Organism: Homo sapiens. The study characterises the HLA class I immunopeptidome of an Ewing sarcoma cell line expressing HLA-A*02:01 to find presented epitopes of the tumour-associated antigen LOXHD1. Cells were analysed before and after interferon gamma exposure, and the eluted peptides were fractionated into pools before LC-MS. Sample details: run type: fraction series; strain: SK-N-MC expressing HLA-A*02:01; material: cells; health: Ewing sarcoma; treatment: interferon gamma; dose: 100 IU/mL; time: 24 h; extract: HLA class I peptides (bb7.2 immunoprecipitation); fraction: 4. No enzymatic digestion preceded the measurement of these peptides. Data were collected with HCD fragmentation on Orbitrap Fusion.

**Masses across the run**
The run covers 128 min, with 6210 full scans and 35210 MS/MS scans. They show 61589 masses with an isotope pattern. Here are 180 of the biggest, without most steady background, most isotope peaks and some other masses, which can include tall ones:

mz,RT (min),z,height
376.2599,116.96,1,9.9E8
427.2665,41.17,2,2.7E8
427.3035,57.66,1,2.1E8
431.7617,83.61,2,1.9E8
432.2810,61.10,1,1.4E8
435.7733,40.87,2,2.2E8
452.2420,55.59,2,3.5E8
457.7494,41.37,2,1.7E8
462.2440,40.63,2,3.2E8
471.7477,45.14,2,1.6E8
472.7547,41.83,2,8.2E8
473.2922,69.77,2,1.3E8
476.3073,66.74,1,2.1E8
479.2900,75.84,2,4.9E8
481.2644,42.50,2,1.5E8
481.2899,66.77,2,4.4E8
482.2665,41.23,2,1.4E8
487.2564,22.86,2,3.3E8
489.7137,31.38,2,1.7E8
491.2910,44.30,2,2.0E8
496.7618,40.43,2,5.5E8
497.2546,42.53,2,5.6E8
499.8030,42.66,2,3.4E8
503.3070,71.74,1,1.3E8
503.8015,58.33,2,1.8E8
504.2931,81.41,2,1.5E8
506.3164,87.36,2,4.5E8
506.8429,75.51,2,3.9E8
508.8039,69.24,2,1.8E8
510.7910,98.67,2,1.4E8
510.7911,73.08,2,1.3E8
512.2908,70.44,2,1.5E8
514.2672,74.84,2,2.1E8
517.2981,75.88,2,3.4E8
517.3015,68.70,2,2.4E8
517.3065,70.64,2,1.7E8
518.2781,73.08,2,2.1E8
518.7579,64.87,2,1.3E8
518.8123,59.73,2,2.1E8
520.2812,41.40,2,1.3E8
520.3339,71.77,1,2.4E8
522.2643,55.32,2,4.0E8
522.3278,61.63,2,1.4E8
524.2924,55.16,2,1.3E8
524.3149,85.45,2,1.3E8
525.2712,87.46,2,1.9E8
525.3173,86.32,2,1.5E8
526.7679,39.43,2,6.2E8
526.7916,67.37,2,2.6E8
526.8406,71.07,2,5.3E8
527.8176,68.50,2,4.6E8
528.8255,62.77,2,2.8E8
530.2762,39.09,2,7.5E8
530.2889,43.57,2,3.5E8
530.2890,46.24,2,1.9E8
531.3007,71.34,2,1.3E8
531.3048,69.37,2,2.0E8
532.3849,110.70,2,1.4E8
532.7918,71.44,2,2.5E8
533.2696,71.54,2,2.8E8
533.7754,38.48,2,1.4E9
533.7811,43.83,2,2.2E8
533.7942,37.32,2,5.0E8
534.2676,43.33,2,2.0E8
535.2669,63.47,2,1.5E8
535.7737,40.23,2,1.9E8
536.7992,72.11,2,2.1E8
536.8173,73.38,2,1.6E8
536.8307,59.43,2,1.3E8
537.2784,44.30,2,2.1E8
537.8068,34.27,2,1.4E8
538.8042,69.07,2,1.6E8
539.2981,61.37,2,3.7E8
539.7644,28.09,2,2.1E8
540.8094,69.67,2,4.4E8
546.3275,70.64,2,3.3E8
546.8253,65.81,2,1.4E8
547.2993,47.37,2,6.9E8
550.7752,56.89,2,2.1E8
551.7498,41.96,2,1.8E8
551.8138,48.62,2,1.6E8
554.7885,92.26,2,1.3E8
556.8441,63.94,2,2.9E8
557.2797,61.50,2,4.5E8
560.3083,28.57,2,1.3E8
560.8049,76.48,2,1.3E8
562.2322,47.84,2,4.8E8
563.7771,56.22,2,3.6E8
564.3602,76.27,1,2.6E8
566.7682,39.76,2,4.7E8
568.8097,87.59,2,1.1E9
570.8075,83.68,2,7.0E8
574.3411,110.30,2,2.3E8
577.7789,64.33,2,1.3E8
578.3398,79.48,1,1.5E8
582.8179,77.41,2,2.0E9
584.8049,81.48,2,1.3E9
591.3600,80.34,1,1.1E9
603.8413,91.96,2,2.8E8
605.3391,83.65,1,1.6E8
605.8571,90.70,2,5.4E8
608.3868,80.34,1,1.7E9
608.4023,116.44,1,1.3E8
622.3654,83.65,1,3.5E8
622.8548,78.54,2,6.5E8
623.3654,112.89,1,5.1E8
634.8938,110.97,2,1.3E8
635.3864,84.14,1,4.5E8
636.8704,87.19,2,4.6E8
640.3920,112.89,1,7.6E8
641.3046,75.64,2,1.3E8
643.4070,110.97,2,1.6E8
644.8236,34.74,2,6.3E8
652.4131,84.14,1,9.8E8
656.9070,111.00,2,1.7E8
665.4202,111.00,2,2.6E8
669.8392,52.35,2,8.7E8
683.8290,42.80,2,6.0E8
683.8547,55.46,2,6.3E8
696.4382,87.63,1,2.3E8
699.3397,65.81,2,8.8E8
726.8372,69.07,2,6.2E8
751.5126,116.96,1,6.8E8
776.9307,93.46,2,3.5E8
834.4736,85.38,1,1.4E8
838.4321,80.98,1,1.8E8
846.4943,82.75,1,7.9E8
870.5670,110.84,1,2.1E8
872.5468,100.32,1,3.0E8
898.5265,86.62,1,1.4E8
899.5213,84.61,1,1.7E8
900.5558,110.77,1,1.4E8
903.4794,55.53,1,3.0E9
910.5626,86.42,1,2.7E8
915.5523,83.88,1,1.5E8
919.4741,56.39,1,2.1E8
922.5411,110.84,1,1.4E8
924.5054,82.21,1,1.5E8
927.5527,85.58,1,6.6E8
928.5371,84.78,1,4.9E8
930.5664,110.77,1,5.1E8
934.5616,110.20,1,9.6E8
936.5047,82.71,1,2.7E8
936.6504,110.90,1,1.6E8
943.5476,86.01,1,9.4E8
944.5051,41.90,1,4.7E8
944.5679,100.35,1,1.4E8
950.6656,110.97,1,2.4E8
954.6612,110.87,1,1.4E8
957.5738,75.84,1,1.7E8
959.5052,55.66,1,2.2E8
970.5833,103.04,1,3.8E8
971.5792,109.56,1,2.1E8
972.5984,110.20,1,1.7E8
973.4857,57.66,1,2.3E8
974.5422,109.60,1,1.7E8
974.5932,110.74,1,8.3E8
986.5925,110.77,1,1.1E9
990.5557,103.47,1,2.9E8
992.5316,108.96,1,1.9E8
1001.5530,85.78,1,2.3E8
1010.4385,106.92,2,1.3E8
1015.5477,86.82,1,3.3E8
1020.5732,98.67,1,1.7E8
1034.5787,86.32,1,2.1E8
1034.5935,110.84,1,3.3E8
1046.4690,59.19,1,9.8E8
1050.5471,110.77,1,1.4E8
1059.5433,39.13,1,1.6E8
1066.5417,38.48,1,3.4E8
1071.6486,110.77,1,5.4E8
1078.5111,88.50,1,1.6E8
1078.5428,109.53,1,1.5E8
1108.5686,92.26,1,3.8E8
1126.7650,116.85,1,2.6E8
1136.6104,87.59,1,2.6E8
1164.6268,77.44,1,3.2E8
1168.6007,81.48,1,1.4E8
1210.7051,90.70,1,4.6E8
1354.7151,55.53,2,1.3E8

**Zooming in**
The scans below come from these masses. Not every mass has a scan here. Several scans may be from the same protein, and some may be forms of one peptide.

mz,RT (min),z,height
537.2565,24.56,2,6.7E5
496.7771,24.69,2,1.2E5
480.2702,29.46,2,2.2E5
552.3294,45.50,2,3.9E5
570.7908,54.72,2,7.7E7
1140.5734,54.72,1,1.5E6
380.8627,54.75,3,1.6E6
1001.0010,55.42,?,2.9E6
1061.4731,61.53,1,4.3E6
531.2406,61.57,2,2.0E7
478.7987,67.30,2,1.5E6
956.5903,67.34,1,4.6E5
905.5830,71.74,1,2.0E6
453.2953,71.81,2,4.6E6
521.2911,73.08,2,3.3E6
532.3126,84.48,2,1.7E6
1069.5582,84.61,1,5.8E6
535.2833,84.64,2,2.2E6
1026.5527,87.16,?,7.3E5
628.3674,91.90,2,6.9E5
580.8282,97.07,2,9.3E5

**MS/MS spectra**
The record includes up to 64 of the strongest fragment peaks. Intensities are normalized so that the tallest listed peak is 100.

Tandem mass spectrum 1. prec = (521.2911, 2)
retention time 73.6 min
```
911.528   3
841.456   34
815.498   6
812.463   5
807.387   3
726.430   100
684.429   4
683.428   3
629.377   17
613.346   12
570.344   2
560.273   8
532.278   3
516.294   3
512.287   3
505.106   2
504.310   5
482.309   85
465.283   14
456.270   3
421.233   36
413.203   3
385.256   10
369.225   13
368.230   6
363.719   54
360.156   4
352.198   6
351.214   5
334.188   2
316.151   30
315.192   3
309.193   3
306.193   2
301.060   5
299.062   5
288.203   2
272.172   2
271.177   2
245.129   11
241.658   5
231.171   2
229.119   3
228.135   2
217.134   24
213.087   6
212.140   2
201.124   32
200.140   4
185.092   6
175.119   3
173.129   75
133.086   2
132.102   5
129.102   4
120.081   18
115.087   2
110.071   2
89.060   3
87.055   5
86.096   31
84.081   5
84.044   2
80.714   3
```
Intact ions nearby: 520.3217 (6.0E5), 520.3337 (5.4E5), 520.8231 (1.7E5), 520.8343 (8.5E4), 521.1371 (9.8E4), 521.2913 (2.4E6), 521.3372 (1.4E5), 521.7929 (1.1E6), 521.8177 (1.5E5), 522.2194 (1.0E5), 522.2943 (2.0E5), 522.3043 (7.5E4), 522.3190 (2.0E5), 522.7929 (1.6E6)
Candidate sequences:
1) SLDPFPPRI: 99%
Identified fragments: L/I immonium at 86.096 | F immonium at 120.081 | y1 at 132.102 | a2 at 173.129 | internal-DP-CO at 185.092 | b2 at 201.124 | internal-DP at 213.087 | internal-PF-CO at 217.134 | internal-LD at 229.119 | y4++ at 241.658 | internal-PF at 245.129 | y2-NH3 at 271.177 | y2 at 288.203 | y5++ at 315.192 | b3 at 316.151 | internal-PPR at 351.214 | internal-DPF at 360.156 | y6++ at 363.719 | y3-NH3 at 368.230 | y3 at 385.256 | b4 at 413.203 | y7++ at 421.233 | y4-NH3 at 465.283 | y4 at 482.309 | prec-H2O++ at 512.287 | a5 at 532.278 | b5 at 560.273 | y5 at 629.377 | y6 at 726.430 | y7 at 841.456

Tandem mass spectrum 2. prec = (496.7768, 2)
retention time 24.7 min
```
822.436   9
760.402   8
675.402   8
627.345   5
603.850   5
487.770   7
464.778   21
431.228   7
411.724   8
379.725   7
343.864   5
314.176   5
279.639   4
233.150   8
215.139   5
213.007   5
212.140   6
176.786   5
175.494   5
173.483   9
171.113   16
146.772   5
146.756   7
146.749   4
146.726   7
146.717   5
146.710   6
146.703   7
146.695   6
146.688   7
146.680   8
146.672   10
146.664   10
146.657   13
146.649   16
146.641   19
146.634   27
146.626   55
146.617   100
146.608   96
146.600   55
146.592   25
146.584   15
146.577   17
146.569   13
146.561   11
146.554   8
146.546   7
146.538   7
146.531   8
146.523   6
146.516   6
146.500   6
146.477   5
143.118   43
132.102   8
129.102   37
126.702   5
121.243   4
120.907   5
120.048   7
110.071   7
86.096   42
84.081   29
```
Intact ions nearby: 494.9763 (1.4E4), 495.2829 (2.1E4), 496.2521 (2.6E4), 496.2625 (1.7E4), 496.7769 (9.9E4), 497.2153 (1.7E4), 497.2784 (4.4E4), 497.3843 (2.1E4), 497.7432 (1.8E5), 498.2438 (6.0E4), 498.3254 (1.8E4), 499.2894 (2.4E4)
Candidate sequences:
1) GLM[Oxidation]AKDKTL: 95%
Identified fragments: K-NH3 immonium at 84.081 | L/I immonium at 86.096 | y1 at 132.102 | a2 at 143.118 | b2 at 171.113 | y2-H2O at 215.139 | y2 at 233.150 | y7-CH4SO++ at 379.725 | y7++ at 411.724 | b8++ at 431.228 | prec-CH4SO++ at 464.778 | prec-H2O++ at 487.770 | y6 at 675.402 | b7 at 760.402 | y7 at 822.436

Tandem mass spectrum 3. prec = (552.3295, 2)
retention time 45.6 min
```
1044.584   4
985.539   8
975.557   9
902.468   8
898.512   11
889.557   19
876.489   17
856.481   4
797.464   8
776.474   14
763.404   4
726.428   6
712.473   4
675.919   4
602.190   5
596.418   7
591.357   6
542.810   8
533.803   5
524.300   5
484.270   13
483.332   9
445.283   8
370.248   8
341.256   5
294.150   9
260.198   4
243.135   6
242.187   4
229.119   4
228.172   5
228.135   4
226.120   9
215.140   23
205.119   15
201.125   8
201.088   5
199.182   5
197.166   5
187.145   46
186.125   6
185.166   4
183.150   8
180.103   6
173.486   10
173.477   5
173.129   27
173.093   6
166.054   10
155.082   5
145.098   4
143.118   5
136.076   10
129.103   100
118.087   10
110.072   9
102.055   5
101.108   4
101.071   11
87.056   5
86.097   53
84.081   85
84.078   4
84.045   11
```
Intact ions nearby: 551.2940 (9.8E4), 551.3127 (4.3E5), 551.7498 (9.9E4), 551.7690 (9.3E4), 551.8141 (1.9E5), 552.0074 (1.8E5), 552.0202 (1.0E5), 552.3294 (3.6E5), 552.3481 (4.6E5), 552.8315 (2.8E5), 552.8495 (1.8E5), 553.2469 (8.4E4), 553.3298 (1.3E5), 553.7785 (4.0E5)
Candidate sequences:
1) KVLELM[Oxidation]NKL: 90%
Identified fragments: E-H2O immonium at 84.045 | K-NH3 immonium at 84.081 | L/I immonium at 86.097 | N immonium at 87.056 | a1 at 101.108 | E immonium at 102.055 | b2 at 228.172 | y2-H2O at 242.187 | y2 at 260.198 | b3 at 341.256 | y6 at 763.404 | y7 at 876.489 | y8 at 975.557

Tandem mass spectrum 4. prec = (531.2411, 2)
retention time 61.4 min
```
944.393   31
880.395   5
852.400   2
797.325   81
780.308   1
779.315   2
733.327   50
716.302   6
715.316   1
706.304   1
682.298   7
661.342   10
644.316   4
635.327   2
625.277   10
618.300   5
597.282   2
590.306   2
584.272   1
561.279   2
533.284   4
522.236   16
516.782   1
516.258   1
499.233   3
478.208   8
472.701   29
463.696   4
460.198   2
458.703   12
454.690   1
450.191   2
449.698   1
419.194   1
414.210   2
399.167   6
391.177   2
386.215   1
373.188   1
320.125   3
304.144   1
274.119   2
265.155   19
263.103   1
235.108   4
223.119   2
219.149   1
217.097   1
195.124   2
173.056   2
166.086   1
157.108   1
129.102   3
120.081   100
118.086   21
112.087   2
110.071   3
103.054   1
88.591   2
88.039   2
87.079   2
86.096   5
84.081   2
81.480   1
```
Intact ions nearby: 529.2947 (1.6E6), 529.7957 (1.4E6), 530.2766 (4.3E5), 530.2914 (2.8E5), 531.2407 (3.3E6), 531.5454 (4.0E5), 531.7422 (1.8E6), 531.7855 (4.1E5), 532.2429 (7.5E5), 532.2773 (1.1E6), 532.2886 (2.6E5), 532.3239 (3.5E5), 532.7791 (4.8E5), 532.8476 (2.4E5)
Candidate sequences:
1) RM[Oxidation]SSFGDFV: 99%
Identified fragments: D immonium at 88.039 | R-NH3 immonium at 112.087 | y1 at 118.086 | F immonium at 120.081 | internal-GD at 173.056 | internal-SF-H2O at 217.097 | internal-SF at 235.108 | internal-DF at 263.103 | y2 at 265.155 | b2 at 304.144 | internal-FGD at 320.125 | b3 at 391.177 | b7++ at 399.167 | b4-CH4SO at 414.210 | y4-H2O at 419.194 | b4-H2O at 460.198 | b8-H2O++ at 463.696 | b8++ at 472.701 | b4 at 478.208 | prec-H2O++ at 522.236 | b5-CH4SO at 561.279 | y5 at 584.272 | a5 at 597.282 | b6-CH4SO at 618.300 | b5 at 625.277 | b6 at 682.298 | b7-CH4SO at 733.327 | b7-H2O at 779.315 | b7 at 797.325 | b8-CH4SO at 880.395 | b8 at 944.393

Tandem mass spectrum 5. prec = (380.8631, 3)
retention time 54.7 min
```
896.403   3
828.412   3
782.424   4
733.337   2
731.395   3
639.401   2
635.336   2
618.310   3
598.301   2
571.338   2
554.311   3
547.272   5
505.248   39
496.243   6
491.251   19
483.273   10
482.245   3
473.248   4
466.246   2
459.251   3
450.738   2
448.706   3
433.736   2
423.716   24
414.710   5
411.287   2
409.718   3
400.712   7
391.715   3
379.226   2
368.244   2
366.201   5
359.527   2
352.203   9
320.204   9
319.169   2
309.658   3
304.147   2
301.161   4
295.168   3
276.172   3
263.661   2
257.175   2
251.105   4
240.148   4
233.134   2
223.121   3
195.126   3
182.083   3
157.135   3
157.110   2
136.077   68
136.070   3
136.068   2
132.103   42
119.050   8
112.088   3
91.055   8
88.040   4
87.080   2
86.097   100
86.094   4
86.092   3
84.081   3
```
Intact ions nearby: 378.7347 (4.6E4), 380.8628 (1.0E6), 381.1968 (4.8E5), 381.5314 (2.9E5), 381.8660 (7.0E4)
Candidate sequences:
1) RM[Oxidation]KDALDYL: 99%
Identified fragments: K-NH3 immonium at 84.081 | L/I immonium at 86.097 | D immonium at 88.040 | R-NH3 immonium at 112.088 | y1 at 132.103 | Y immonium at 136.077 | b2-CH4SO at 240.148 | y2 at 295.168 | b2 at 304.147 | b5++ at 309.658 | b6++ at 366.201 | b3-CH4SO at 368.244 | b7-H2O++ at 414.710 | b7++ at 423.716 | b4-CH4SO at 483.273 | b8-H2O++ at 496.243 | b8++ at 505.248 | b4 at 547.272 | b5-CH4SO at 554.311 | b5 at 618.310 | b6 at 731.395 | b7-CH4SO at 782.424 | b7-H2O at 828.412

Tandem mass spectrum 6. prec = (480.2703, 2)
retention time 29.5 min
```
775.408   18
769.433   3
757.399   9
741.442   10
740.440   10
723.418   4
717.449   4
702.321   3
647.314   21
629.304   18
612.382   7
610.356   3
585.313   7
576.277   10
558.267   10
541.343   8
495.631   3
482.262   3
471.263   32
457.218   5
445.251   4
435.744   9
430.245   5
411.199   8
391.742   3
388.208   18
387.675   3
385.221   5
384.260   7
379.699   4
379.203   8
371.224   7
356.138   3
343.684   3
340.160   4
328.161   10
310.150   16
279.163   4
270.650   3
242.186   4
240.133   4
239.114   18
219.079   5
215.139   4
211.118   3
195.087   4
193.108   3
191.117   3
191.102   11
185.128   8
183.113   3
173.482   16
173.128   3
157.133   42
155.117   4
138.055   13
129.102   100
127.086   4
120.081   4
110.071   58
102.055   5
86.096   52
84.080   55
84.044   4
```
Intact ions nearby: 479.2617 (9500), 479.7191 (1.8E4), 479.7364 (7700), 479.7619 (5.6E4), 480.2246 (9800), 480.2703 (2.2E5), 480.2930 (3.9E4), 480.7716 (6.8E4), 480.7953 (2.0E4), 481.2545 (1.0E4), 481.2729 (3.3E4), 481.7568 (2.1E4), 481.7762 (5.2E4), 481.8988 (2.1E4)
Candidate sequences:
1) ALKAFTHTA: 99%
Identified fragments: K-NH3 immonium at 84.080 | L/I immonium at 86.096 | H immonium at 110.071 | F immonium at 120.081 | a2 at 157.133 | b2 at 185.128 | y2 at 191.102 | internal-TH-CO at 211.118 | internal-TH at 239.114 | internal-LK at 242.186 | y3-H2O at 310.150 | y3 at 328.161 | internal-THT at 340.160 | y7-H2O++ at 379.203 | y7-NH3++ at 379.699 | b4 at 384.260 | b7++ at 385.221 | y7++ at 388.208 | y4-H2O at 411.199 | b8++ at 435.744 | internal-AFTH at 457.218 | prec-H2O++ at 471.263 | y5-H2O at 558.267 | y5 at 576.277 | y6-H2O at 629.304 | y6 at 647.314 | a7 at 741.442 | y7-H2O at 757.399 | b7 at 769.433 | y7 at 775.408

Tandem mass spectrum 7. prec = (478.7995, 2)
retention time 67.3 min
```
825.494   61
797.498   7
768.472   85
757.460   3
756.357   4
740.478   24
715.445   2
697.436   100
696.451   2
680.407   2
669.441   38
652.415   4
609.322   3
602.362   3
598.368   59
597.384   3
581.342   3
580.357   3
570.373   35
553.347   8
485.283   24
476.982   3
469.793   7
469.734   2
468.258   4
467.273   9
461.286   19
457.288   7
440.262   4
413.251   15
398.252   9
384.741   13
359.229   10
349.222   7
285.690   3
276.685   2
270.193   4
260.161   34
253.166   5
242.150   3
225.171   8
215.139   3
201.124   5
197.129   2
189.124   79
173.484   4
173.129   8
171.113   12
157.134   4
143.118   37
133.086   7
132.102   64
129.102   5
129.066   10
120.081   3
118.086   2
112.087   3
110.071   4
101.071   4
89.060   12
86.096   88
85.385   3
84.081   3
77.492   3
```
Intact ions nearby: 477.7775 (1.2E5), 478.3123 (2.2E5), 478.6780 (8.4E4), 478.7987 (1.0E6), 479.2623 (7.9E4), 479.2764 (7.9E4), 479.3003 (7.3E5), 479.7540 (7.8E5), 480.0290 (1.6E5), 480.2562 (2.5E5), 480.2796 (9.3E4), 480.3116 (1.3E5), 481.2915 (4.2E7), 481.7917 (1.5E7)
Candidate sequences:
1) RLQSIVAGL: 99%
Identified fragments: L/I immonium at 86.096 | Q immonium at 101.071 | R-NH3 immonium at 112.087 | internal-AG at 129.066 | y1 at 132.102 | y2-H2O at 171.113 | internal-SI-CO at 173.129 | y2 at 189.124 | internal-SI at 201.124 | y3-H2O at 242.150 | b2-NH3 at 253.166 | y3 at 260.161 | b2 at 270.193 | b6++ at 349.222 | y4 at 359.229 | b7++ at 384.741 | b3 at 398.252 | b8++ at 413.251 | a4 at 457.288 | b4-H2O at 467.273 | b4-NH3 at 468.258 | prec-H2O++ at 469.793 | b4 at 485.283 | a5 at 570.373 | b5-H2O at 580.357 | b5-NH3 at 581.342 | b5 at 598.368 | a6 at 669.441 | b6-NH3 at 680.407 | b6 at 697.436 | a7 at 740.478 | b7 at 768.472 | a8 at 797.498 | b8 at 825.494

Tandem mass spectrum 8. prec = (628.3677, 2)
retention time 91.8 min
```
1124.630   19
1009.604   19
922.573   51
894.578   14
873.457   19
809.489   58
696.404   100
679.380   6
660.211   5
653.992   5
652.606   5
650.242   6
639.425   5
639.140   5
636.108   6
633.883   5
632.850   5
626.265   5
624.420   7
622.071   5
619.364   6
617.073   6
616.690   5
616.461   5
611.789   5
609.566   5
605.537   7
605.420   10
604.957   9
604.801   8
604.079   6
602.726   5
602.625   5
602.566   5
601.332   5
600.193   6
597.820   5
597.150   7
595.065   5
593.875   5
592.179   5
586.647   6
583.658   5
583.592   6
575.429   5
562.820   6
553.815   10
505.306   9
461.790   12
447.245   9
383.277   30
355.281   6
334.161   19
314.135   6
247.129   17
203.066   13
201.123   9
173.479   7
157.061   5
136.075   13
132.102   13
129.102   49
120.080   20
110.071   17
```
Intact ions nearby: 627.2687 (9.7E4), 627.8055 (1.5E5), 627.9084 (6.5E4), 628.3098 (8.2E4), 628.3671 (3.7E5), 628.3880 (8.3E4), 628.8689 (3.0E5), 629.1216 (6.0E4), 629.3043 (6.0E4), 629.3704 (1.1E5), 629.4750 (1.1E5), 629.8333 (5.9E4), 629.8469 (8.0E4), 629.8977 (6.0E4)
Candidate sequences:
1) RIIPTDIISDL: 99%
Identified fragments: y1 at 132.102 | internal-IS at 201.123 | internal-SD at 203.066 | y2 at 247.129 | internal-PTD at 314.135 | y3 at 334.161 | a3 at 355.281 | b3 at 383.277 | y4 at 447.245 | b8++ at 461.790 | b9++ at 505.306 | b10-H2O++ at 553.815 | b10++ at 562.820 | prec-H2O++ at 619.364 | b6-NH3 at 679.380 | b6 at 696.404 | b7 at 809.489 | y8 at 873.457 | a8 at 894.578 | b8 at 922.573 | b9 at 1009.604 | b10 at 1124.630

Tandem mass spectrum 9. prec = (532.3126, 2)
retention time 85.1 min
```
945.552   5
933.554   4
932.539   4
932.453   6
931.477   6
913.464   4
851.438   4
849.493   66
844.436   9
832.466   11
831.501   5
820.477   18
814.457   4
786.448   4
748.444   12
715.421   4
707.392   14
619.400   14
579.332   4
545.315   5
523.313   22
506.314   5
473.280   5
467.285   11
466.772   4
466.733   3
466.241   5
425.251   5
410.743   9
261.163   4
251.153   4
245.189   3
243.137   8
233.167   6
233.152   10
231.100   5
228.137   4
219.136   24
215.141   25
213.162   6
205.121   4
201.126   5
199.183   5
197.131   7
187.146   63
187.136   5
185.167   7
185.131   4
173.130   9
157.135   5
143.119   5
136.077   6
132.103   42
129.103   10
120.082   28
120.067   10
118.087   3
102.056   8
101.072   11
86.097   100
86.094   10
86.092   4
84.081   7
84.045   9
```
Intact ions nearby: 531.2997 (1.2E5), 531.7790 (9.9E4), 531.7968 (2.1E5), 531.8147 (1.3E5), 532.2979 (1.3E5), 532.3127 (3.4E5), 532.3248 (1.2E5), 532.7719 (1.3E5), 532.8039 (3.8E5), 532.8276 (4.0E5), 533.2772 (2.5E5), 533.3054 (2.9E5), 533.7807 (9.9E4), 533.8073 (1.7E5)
Candidate sequences:
1) TLTELRAFL: 99%
Identified fragments: E-H2O immonium at 84.045 | L/I immonium at 86.097 | E immonium at 102.056 | F immonium at 120.082 | y1 at 132.103 | a2 at 187.146 | b2-H2O at 197.131 | b2 at 215.141 | internal-TE at 231.100 | internal-EL at 243.137 | y2-H2O at 261.163 | y7++ at 425.251 | b8++ at 466.772 | y8-NH3++ at 473.280 | y4 at 506.314 | prec-H2O++ at 523.313 | y5 at 619.400 | y6 at 748.444 | y7-NH3 at 832.466 | y7 at 849.493 | b8 at 932.539 | y8-NH3 at 945.552

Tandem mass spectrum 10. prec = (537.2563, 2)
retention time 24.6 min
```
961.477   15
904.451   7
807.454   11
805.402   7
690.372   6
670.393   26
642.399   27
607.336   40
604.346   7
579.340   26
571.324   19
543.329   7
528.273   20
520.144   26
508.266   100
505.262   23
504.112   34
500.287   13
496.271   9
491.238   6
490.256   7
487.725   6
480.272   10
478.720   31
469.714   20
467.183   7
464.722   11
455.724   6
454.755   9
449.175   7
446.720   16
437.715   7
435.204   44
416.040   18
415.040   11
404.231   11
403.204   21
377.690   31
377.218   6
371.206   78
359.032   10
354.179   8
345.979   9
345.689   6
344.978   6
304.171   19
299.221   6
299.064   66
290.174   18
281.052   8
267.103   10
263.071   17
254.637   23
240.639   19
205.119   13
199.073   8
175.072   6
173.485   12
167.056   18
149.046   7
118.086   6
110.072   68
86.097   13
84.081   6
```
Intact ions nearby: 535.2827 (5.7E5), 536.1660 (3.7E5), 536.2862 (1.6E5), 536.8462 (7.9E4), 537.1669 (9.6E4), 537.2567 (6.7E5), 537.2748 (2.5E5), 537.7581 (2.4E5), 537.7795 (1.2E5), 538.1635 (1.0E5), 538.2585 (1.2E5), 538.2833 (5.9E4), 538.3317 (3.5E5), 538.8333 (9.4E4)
Candidate sequences:
1) RVDHVM[Oxidation]DSV: 99%
Identified fragments: H immonium at 110.072 | y1 at 118.086 | y2 at 205.119 | b4++ at 254.637 | internal-M[Oxidation]D at 263.071 | b5++ at 304.171 | b3-NH3 at 354.179 | b3 at 371.206 | b6++ at 377.690 | b7++ at 435.204 | y4-H2O at 449.175 | y4 at 467.183 | b8-H2O++ at 469.714 | b8++ at 478.720 | a4 at 480.272 | b4-H2O at 490.256 | b4-NH3 at 491.238 | prec-CH4SO++ at 505.262 | b4 at 508.266 | a5 at 579.340 | b5 at 607.336 | b6-CH4SO at 690.372 | b7-CH4SO at 805.402
Likely co-fragmented peptide: RLTEAVHTM[Oxidation]/2 at m/z 537.27, with y2 at 267.103 | b4 at 500.287 | b5 at 571.324 | b6 at 670.393 | b7 at 807.454

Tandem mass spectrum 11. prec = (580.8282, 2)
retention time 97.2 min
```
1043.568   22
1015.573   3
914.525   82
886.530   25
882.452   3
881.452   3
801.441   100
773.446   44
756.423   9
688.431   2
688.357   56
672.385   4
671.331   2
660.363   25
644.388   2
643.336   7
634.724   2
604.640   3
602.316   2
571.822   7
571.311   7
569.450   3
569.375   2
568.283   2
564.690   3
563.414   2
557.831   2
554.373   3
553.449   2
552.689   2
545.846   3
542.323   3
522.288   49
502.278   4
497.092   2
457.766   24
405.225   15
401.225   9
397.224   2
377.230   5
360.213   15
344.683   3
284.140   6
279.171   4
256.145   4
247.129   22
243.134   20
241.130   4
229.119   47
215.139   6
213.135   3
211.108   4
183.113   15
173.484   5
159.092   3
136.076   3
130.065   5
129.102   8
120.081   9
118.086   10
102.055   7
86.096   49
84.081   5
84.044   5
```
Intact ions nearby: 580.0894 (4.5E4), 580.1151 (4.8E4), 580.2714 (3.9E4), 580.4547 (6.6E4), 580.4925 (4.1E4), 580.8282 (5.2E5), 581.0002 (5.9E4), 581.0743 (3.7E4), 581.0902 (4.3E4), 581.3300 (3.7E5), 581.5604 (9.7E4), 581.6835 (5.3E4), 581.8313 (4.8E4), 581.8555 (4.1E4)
Candidate sequences:
1) RTFPWIIEV: 99%
Identified fragments: E-H2O immonium at 84.044 | L/I immonium at 86.096 | E immonium at 102.055 | y1 at 118.086 | F immonium at 120.081 | W immonium at 159.092 | internal-IE-CO at 215.139 | y2-H2O at 229.119 | b2-NH3 at 241.130 | internal-IE at 243.134 | y2 at 247.129 | internal-PW-CO at 256.145 | internal-PW at 284.140 | b5++ at 344.683 | y3 at 360.213 | a3 at 377.230 | internal-PWI at 397.224 | b6++ at 401.225 | b3 at 405.225 | b7++ at 457.766 | b4 at 502.278 | b8++ at 522.288 | prec-H2O++ at 571.822 | a5 at 660.363 | b5-NH3 at 671.331 | b5 at 688.357 | y6 at 756.423 | a6 at 773.446 | b6 at 801.441 | a7 at 886.530 | b7 at 914.525 | a8 at 1015.573 | b8 at 1043.568

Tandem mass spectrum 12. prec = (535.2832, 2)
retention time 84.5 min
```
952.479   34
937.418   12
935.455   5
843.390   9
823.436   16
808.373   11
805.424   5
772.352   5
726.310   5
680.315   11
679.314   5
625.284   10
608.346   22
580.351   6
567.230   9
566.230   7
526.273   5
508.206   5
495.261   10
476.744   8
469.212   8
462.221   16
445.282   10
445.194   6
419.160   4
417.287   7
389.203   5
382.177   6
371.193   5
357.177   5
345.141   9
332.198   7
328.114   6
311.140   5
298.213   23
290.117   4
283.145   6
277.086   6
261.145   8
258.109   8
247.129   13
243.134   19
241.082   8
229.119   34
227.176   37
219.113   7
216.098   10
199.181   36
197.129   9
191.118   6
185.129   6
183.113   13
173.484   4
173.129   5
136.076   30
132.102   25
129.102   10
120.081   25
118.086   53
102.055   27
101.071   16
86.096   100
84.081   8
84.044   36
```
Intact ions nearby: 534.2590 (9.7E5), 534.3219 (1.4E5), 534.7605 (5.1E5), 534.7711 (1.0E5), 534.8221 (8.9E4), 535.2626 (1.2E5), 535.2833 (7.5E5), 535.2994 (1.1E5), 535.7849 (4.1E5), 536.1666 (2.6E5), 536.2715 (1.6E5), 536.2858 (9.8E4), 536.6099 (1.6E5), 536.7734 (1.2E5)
Candidate sequences:
1) ILAFYSQEV: 99%
Identified fragments: E-H2O immonium at 84.044 | L/I immonium at 86.096 | Q immonium at 101.071 | E immonium at 102.055 | y1 at 118.086 | F immonium at 120.081 | Y immonium at 136.076 | internal-LA at 185.129 | internal-AF-CO at 191.118 | a2 at 199.181 | internal-SQ at 216.098 | internal-AF at 219.113 | b2 at 227.176 | y2-H2O at 229.119 | y2 at 247.129 | internal-QE at 258.109 | internal-FY-CO at 283.145 | b3 at 298.213 | internal-FY at 311.140 | internal-LAF at 332.198 | internal-SQE at 345.141 | y3-H2O at 357.177 | internal-AFY at 382.177 | a4 at 417.287 | y4-NH3 at 445.194 | b4 at 445.282 | y4 at 462.221 | internal-AFYS at 469.212 | internal-LAFY at 495.261 | internal-YSQE at 508.206 | prec-H2O++ at 526.273 | a5 at 580.351 | b5 at 608.346 | y5 at 625.284 | y6 at 772.352 | b7-H2O at 805.424 | b7 at 823.436 | y7 at 843.390 | b8-NH3 at 935.455 | b8 at 952.479

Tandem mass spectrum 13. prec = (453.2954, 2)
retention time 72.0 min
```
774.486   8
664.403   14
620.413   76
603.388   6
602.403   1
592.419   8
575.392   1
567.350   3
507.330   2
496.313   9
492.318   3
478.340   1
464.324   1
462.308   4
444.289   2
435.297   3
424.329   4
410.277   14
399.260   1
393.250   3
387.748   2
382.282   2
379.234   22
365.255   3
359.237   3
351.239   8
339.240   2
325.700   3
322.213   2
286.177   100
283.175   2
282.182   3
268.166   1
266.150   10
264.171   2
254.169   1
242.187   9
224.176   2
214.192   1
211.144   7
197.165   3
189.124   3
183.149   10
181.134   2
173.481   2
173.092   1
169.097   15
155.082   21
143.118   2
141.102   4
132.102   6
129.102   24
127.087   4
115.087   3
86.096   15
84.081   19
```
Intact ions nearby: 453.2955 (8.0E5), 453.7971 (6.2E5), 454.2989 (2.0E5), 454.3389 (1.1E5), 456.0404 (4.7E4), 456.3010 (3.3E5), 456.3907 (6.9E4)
Candidate sequences:
1) KLPAPLPGL: 99%
Identified fragments: K-NH3 immonium at 84.081 | L/I immonium at 86.096 | internal-PG-CO at 127.087 | y1 at 132.102 | internal-PA-CO at 141.102 | internal-PG at 155.082 | internal-PA at 169.097 | internal-LP-CO at 183.149 | y2 at 189.124 | internal-LP at 211.144 | a2 at 214.192 | b2-H2O at 224.176 | b2 at 242.187 | b5++ at 254.169 | internal-PAP at 266.150 | y3-H2O at 268.166 | internal-LPA at 282.182 | y3 at 286.177 | b3-NH3 at 322.213 | b3 at 339.240 | b7++ at 359.237 | b8-NH3++ at 379.234 | a4 at 382.282 | b8++ at 387.748 | b4-NH3 at 393.250 | y4 at 399.260 | b4 at 410.277 | prec-H2O++ at 444.289 | y5 at 496.313 | b5 at 507.330 | y6 at 567.350 | a6 at 592.419 | b6-H2O at 602.403 | b6-NH3 at 603.388 | b6 at 620.413 | y7 at 664.403 | b8 at 774.486

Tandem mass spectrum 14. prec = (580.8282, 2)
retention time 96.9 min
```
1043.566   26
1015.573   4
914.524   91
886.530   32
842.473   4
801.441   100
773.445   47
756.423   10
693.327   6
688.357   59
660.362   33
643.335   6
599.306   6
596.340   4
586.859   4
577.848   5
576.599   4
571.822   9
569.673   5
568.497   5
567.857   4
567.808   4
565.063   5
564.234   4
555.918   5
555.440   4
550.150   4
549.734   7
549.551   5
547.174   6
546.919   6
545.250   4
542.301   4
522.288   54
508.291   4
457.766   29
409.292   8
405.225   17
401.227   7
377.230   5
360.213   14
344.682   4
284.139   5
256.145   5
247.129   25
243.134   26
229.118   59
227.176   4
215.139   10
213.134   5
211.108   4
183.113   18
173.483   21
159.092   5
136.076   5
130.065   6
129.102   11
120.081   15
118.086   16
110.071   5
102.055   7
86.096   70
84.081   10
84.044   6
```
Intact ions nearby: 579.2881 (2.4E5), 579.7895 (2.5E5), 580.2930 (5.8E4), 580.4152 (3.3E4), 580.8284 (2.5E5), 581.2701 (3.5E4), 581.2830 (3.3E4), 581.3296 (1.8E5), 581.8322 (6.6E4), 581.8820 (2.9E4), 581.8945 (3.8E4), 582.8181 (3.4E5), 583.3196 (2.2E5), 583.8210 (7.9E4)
The same precursor as scan 11 and at about the same time. Shared peaks include that scan's b7, b7++, b8, b8++, y1, y2, y3 and y6.
Candidate sequences:
1) RTFPWIIEV: 99%
Identified fragments: E-H2O immonium at 84.044 | L/I immonium at 86.096 | E immonium at 102.055 | y1 at 118.086 | F immonium at 120.081 | W immonium at 159.092 | internal-IE-CO at 215.139 | internal-II at 227.176 | y2-H2O at 229.118 | internal-IE at 243.134 | y2 at 247.129 | internal-PW-CO at 256.145 | internal-PW at 284.139 | b5++ at 344.682 | y3 at 360.213 | a3 at 377.230 | b6++ at 401.227 | b3 at 405.225 | b7++ at 457.766 | b8++ at 522.288 | internal-WIIE at 542.301 | prec-H2O++ at 571.822 | a5 at 660.362 | b5 at 688.357 | y6 at 756.423 | a6 at 773.445 | b6 at 801.441 | a7 at 886.530 | b7 at 914.524 | a8 at 1015.573 | b8 at 1043.566

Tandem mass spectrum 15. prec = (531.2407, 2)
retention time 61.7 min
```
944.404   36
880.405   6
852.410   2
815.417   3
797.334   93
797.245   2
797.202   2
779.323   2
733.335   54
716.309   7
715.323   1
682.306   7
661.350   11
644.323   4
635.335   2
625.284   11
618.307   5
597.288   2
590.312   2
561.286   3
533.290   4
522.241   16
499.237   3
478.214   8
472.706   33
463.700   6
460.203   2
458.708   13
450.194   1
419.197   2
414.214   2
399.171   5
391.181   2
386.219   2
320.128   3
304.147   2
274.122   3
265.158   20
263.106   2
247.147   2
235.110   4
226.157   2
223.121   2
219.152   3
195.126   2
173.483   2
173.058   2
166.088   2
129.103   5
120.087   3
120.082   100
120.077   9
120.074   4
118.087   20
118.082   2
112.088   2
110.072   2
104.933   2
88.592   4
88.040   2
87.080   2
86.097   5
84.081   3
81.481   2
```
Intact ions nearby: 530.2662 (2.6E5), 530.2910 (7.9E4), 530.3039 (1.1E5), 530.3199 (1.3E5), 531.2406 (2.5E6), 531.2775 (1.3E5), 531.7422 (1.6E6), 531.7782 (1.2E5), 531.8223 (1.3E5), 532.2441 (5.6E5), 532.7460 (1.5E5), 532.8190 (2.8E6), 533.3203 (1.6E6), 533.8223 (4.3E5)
The same precursor as scan 4 and at about the same time. Recurring here: scan 4's b5, b6, b7, b7++, b8, b8++, y1 and y2.
Candidate sequences:
1) RM[Oxidation]SSFGDFV: 99%
Identified fragments: D immonium at 88.040 | R-NH3 immonium at 112.088 | y1 at 118.087 | F immonium at 120.082 | internal-GD at 173.058 | internal-SF at 235.110 | y2-H2O at 247.147 | internal-DF at 263.106 | y2 at 265.158 | b2 at 304.147 | internal-FGD at 320.128 | b3 at 391.181 | b7++ at 399.171 | b4-CH4SO at 414.214 | y4-H2O at 419.197 | b4-H2O at 460.203 | b8-H2O++ at 463.700 | b8++ at 472.706 | b4 at 478.214 | prec-H2O++ at 522.241 | b5-CH4SO at 561.286 | a5 at 597.288 | b6-CH4SO at 618.307 | b5 at 625.284 | b6 at 682.306 | b7-CH4SO at 733.335 | b7-H2O at 779.323 | b7 at 797.334 | b8-CH4SO at 880.405 | b8 at 944.404

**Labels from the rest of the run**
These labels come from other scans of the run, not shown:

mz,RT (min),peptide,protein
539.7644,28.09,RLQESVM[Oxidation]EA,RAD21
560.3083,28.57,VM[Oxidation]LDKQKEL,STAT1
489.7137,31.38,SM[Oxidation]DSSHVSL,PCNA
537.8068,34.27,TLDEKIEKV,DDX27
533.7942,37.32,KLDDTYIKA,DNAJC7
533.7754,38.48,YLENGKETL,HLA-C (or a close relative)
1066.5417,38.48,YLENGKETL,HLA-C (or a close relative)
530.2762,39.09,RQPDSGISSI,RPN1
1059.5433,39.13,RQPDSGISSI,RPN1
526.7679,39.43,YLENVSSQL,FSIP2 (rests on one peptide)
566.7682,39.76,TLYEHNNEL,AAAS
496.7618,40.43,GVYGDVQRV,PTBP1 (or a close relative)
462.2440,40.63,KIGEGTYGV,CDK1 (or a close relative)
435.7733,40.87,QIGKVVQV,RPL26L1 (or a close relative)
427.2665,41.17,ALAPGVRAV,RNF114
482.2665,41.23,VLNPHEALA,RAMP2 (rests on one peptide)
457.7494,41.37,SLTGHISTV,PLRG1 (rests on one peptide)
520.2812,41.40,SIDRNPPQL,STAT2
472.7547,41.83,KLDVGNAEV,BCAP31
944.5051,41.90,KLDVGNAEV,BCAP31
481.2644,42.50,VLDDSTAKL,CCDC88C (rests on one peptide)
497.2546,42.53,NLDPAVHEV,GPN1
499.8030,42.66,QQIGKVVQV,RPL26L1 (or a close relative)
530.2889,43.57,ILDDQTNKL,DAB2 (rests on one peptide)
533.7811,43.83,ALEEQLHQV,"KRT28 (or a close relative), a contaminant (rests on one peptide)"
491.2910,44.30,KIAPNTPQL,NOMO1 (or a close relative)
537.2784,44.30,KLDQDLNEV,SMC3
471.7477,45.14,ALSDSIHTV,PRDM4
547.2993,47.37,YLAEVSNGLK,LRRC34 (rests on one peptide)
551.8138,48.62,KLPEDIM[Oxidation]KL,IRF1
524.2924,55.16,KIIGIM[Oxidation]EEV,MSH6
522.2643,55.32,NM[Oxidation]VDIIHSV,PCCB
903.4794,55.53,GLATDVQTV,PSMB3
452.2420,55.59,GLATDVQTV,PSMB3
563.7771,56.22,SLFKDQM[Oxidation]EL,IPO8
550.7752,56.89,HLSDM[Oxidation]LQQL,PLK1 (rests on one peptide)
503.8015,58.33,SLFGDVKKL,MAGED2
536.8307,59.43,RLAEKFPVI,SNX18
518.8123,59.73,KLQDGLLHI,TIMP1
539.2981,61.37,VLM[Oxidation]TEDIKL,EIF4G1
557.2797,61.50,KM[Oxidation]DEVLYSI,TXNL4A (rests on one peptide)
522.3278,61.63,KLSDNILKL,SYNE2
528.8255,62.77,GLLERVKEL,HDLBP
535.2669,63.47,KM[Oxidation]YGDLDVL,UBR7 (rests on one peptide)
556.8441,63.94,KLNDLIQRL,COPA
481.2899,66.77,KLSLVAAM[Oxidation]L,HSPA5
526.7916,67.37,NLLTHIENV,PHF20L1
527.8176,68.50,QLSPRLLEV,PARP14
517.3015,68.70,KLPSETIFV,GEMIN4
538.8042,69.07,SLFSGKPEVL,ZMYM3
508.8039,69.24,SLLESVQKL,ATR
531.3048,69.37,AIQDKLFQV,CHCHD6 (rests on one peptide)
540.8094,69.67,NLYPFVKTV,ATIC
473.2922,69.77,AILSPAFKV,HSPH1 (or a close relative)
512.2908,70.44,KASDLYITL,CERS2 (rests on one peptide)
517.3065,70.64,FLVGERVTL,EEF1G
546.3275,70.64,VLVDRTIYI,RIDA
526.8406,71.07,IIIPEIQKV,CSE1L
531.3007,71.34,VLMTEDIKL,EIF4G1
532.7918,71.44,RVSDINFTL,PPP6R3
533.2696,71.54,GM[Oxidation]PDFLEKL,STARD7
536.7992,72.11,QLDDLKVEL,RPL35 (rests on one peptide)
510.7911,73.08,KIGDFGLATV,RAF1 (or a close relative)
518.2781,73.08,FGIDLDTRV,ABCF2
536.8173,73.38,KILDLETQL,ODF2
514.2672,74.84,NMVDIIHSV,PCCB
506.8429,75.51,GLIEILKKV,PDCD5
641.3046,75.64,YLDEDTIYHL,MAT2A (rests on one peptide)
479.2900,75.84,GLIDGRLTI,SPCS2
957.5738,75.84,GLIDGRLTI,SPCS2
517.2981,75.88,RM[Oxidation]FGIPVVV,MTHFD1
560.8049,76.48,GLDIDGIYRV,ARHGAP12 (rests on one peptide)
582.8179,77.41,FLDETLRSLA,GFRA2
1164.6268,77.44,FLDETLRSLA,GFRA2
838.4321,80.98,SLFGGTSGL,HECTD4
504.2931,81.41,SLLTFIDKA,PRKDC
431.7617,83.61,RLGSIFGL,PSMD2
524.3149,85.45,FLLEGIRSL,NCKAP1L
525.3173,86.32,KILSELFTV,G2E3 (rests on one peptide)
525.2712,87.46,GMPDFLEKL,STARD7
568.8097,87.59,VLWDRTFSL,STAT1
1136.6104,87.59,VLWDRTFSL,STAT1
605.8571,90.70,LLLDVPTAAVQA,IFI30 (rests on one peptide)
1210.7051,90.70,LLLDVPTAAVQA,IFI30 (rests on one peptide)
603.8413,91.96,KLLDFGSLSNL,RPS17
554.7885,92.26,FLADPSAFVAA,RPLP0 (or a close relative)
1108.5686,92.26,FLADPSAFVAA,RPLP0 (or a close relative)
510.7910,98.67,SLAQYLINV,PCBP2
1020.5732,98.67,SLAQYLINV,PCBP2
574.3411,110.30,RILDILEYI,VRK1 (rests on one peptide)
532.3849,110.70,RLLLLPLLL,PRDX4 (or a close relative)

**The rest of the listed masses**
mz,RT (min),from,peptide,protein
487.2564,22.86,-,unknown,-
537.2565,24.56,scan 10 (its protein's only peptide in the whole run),RVDHVM[Oxidation]DSV,NEIL3 (rests on one peptide)
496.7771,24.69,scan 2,GLM[Oxidation]AKDKTL,KDM5C
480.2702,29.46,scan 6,ALKAFTHTA,ATIC
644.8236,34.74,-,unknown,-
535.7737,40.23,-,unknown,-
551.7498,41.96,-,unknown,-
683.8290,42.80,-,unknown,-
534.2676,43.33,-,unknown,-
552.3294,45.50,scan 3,KVLELM[Oxidation]NKL,NUP93
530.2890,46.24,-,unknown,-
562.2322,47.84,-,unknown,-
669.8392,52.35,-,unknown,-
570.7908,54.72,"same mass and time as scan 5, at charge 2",RM[Oxidation]KDALDYL,RIGI
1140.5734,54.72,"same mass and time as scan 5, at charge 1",RM[Oxidation]KDALDYL,RIGI
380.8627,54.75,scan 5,RM[Oxidation]KDALDYL,RIGI
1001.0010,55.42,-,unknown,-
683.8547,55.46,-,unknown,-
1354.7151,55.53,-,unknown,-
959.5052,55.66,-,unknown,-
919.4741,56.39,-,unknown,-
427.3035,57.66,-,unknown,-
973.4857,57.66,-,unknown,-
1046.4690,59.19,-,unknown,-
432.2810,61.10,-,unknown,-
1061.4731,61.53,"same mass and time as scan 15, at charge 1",RM[Oxidation]SSFGDFV,ATIC
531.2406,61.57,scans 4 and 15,RM[Oxidation]SSFGDFV,ATIC
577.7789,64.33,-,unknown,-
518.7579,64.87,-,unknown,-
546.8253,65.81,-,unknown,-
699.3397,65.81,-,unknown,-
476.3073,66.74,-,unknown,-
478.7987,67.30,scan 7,RLQSIVAGL,RBL1
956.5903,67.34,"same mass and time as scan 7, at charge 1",RLQSIVAGL,RBL1
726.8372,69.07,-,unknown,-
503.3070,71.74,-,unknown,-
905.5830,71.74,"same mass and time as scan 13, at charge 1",KLPAPLPGL,NUP93
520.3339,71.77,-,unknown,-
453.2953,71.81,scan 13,KLPAPLPGL,NUP93
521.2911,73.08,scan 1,SLDPFPPRI,ATXN2L
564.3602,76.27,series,"likely a PEG-type polymer or detergent, in a series with steps of C2H4O",-
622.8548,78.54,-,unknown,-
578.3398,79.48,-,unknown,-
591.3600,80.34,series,"likely a PEG-type polymer or detergent, in a series with steps of C2H4O",-
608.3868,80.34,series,"likely a PEG-type polymer or detergent, in a series with steps of C2H4O",-
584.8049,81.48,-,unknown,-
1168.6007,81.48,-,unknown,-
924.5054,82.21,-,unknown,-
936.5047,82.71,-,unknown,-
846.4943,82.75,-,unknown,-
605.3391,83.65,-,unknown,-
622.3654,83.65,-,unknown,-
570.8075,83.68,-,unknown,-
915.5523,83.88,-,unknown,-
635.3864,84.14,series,"likely a PEG-type polymer or detergent, in a series with steps of C2H4O",-
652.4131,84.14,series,"likely a PEG-type polymer or detergent, in a series with steps of C2H4O",-
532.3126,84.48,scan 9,TLTELRAFL,KDM5C
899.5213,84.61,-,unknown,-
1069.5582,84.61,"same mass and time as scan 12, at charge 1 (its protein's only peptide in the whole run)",ILAFYSQEV,UCK2 (rests on one peptide)
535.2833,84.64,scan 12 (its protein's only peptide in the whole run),ILAFYSQEV,UCK2 (rests on one peptide)
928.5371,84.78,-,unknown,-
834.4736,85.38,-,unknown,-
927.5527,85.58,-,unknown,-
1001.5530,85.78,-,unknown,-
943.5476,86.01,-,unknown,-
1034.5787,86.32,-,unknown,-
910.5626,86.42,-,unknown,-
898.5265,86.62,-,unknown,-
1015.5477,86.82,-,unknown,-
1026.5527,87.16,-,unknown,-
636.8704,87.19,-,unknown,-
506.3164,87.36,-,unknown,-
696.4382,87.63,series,"likely a PEG-type polymer or detergent, in a series with steps of C2H4O",-
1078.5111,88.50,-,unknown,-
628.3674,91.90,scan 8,RIIPTDIISDL,RIGI
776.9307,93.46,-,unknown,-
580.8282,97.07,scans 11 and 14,RTFPWIIEV,RBL1
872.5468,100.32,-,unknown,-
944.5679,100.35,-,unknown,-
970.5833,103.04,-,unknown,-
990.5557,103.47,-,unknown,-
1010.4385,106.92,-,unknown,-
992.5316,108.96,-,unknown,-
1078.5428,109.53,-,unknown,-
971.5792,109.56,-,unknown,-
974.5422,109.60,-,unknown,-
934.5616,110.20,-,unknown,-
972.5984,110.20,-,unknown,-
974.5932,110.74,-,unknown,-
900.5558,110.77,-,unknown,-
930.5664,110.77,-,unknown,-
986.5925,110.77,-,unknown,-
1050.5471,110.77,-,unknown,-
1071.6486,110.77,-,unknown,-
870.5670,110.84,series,"likely a PEG-type polymer or detergent, in a series with steps of C2H4O",-
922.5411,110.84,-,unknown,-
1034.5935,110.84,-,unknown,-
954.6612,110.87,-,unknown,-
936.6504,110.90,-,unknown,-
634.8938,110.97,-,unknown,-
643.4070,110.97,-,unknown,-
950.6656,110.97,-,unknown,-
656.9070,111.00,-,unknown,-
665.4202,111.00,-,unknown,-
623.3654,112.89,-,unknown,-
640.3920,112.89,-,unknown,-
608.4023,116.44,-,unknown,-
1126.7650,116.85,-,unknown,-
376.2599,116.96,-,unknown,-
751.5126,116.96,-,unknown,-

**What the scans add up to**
- Scans 2 and 9: 2 peptides of Lysine-specific demethylase 5C (KDM5C, P41229). These scans cover residues 249-257 and 849-857 of its 1560 residues.
- Scans 3 and 13: 2 peptides of Nuclear pore complex protein Nup93 (NUP93, Q8N1F7). These scans cover residues 300-308 and 637-645 of its 819 residues.
- Scans 4, 6 and 15: 2 peptides of Bifunctional purine biosynthesis protein ATIC (ATIC, P31939). These scans cover residues 175-183 and 311-319 of its 592 residues.
- Scans 5 and 8: 2 peptides of Antiviral innate immune response receptor RIG-I (RIGI, O95786). These scans cover residues 117-127 and 559-567 of its 925 residues.
- Scans 7, 11 and 14: 2 peptides of Retinoblastoma-like protein 1 (RBL1, P28749). These scans cover residues 396-404 and 517-525 of its 1068 residues.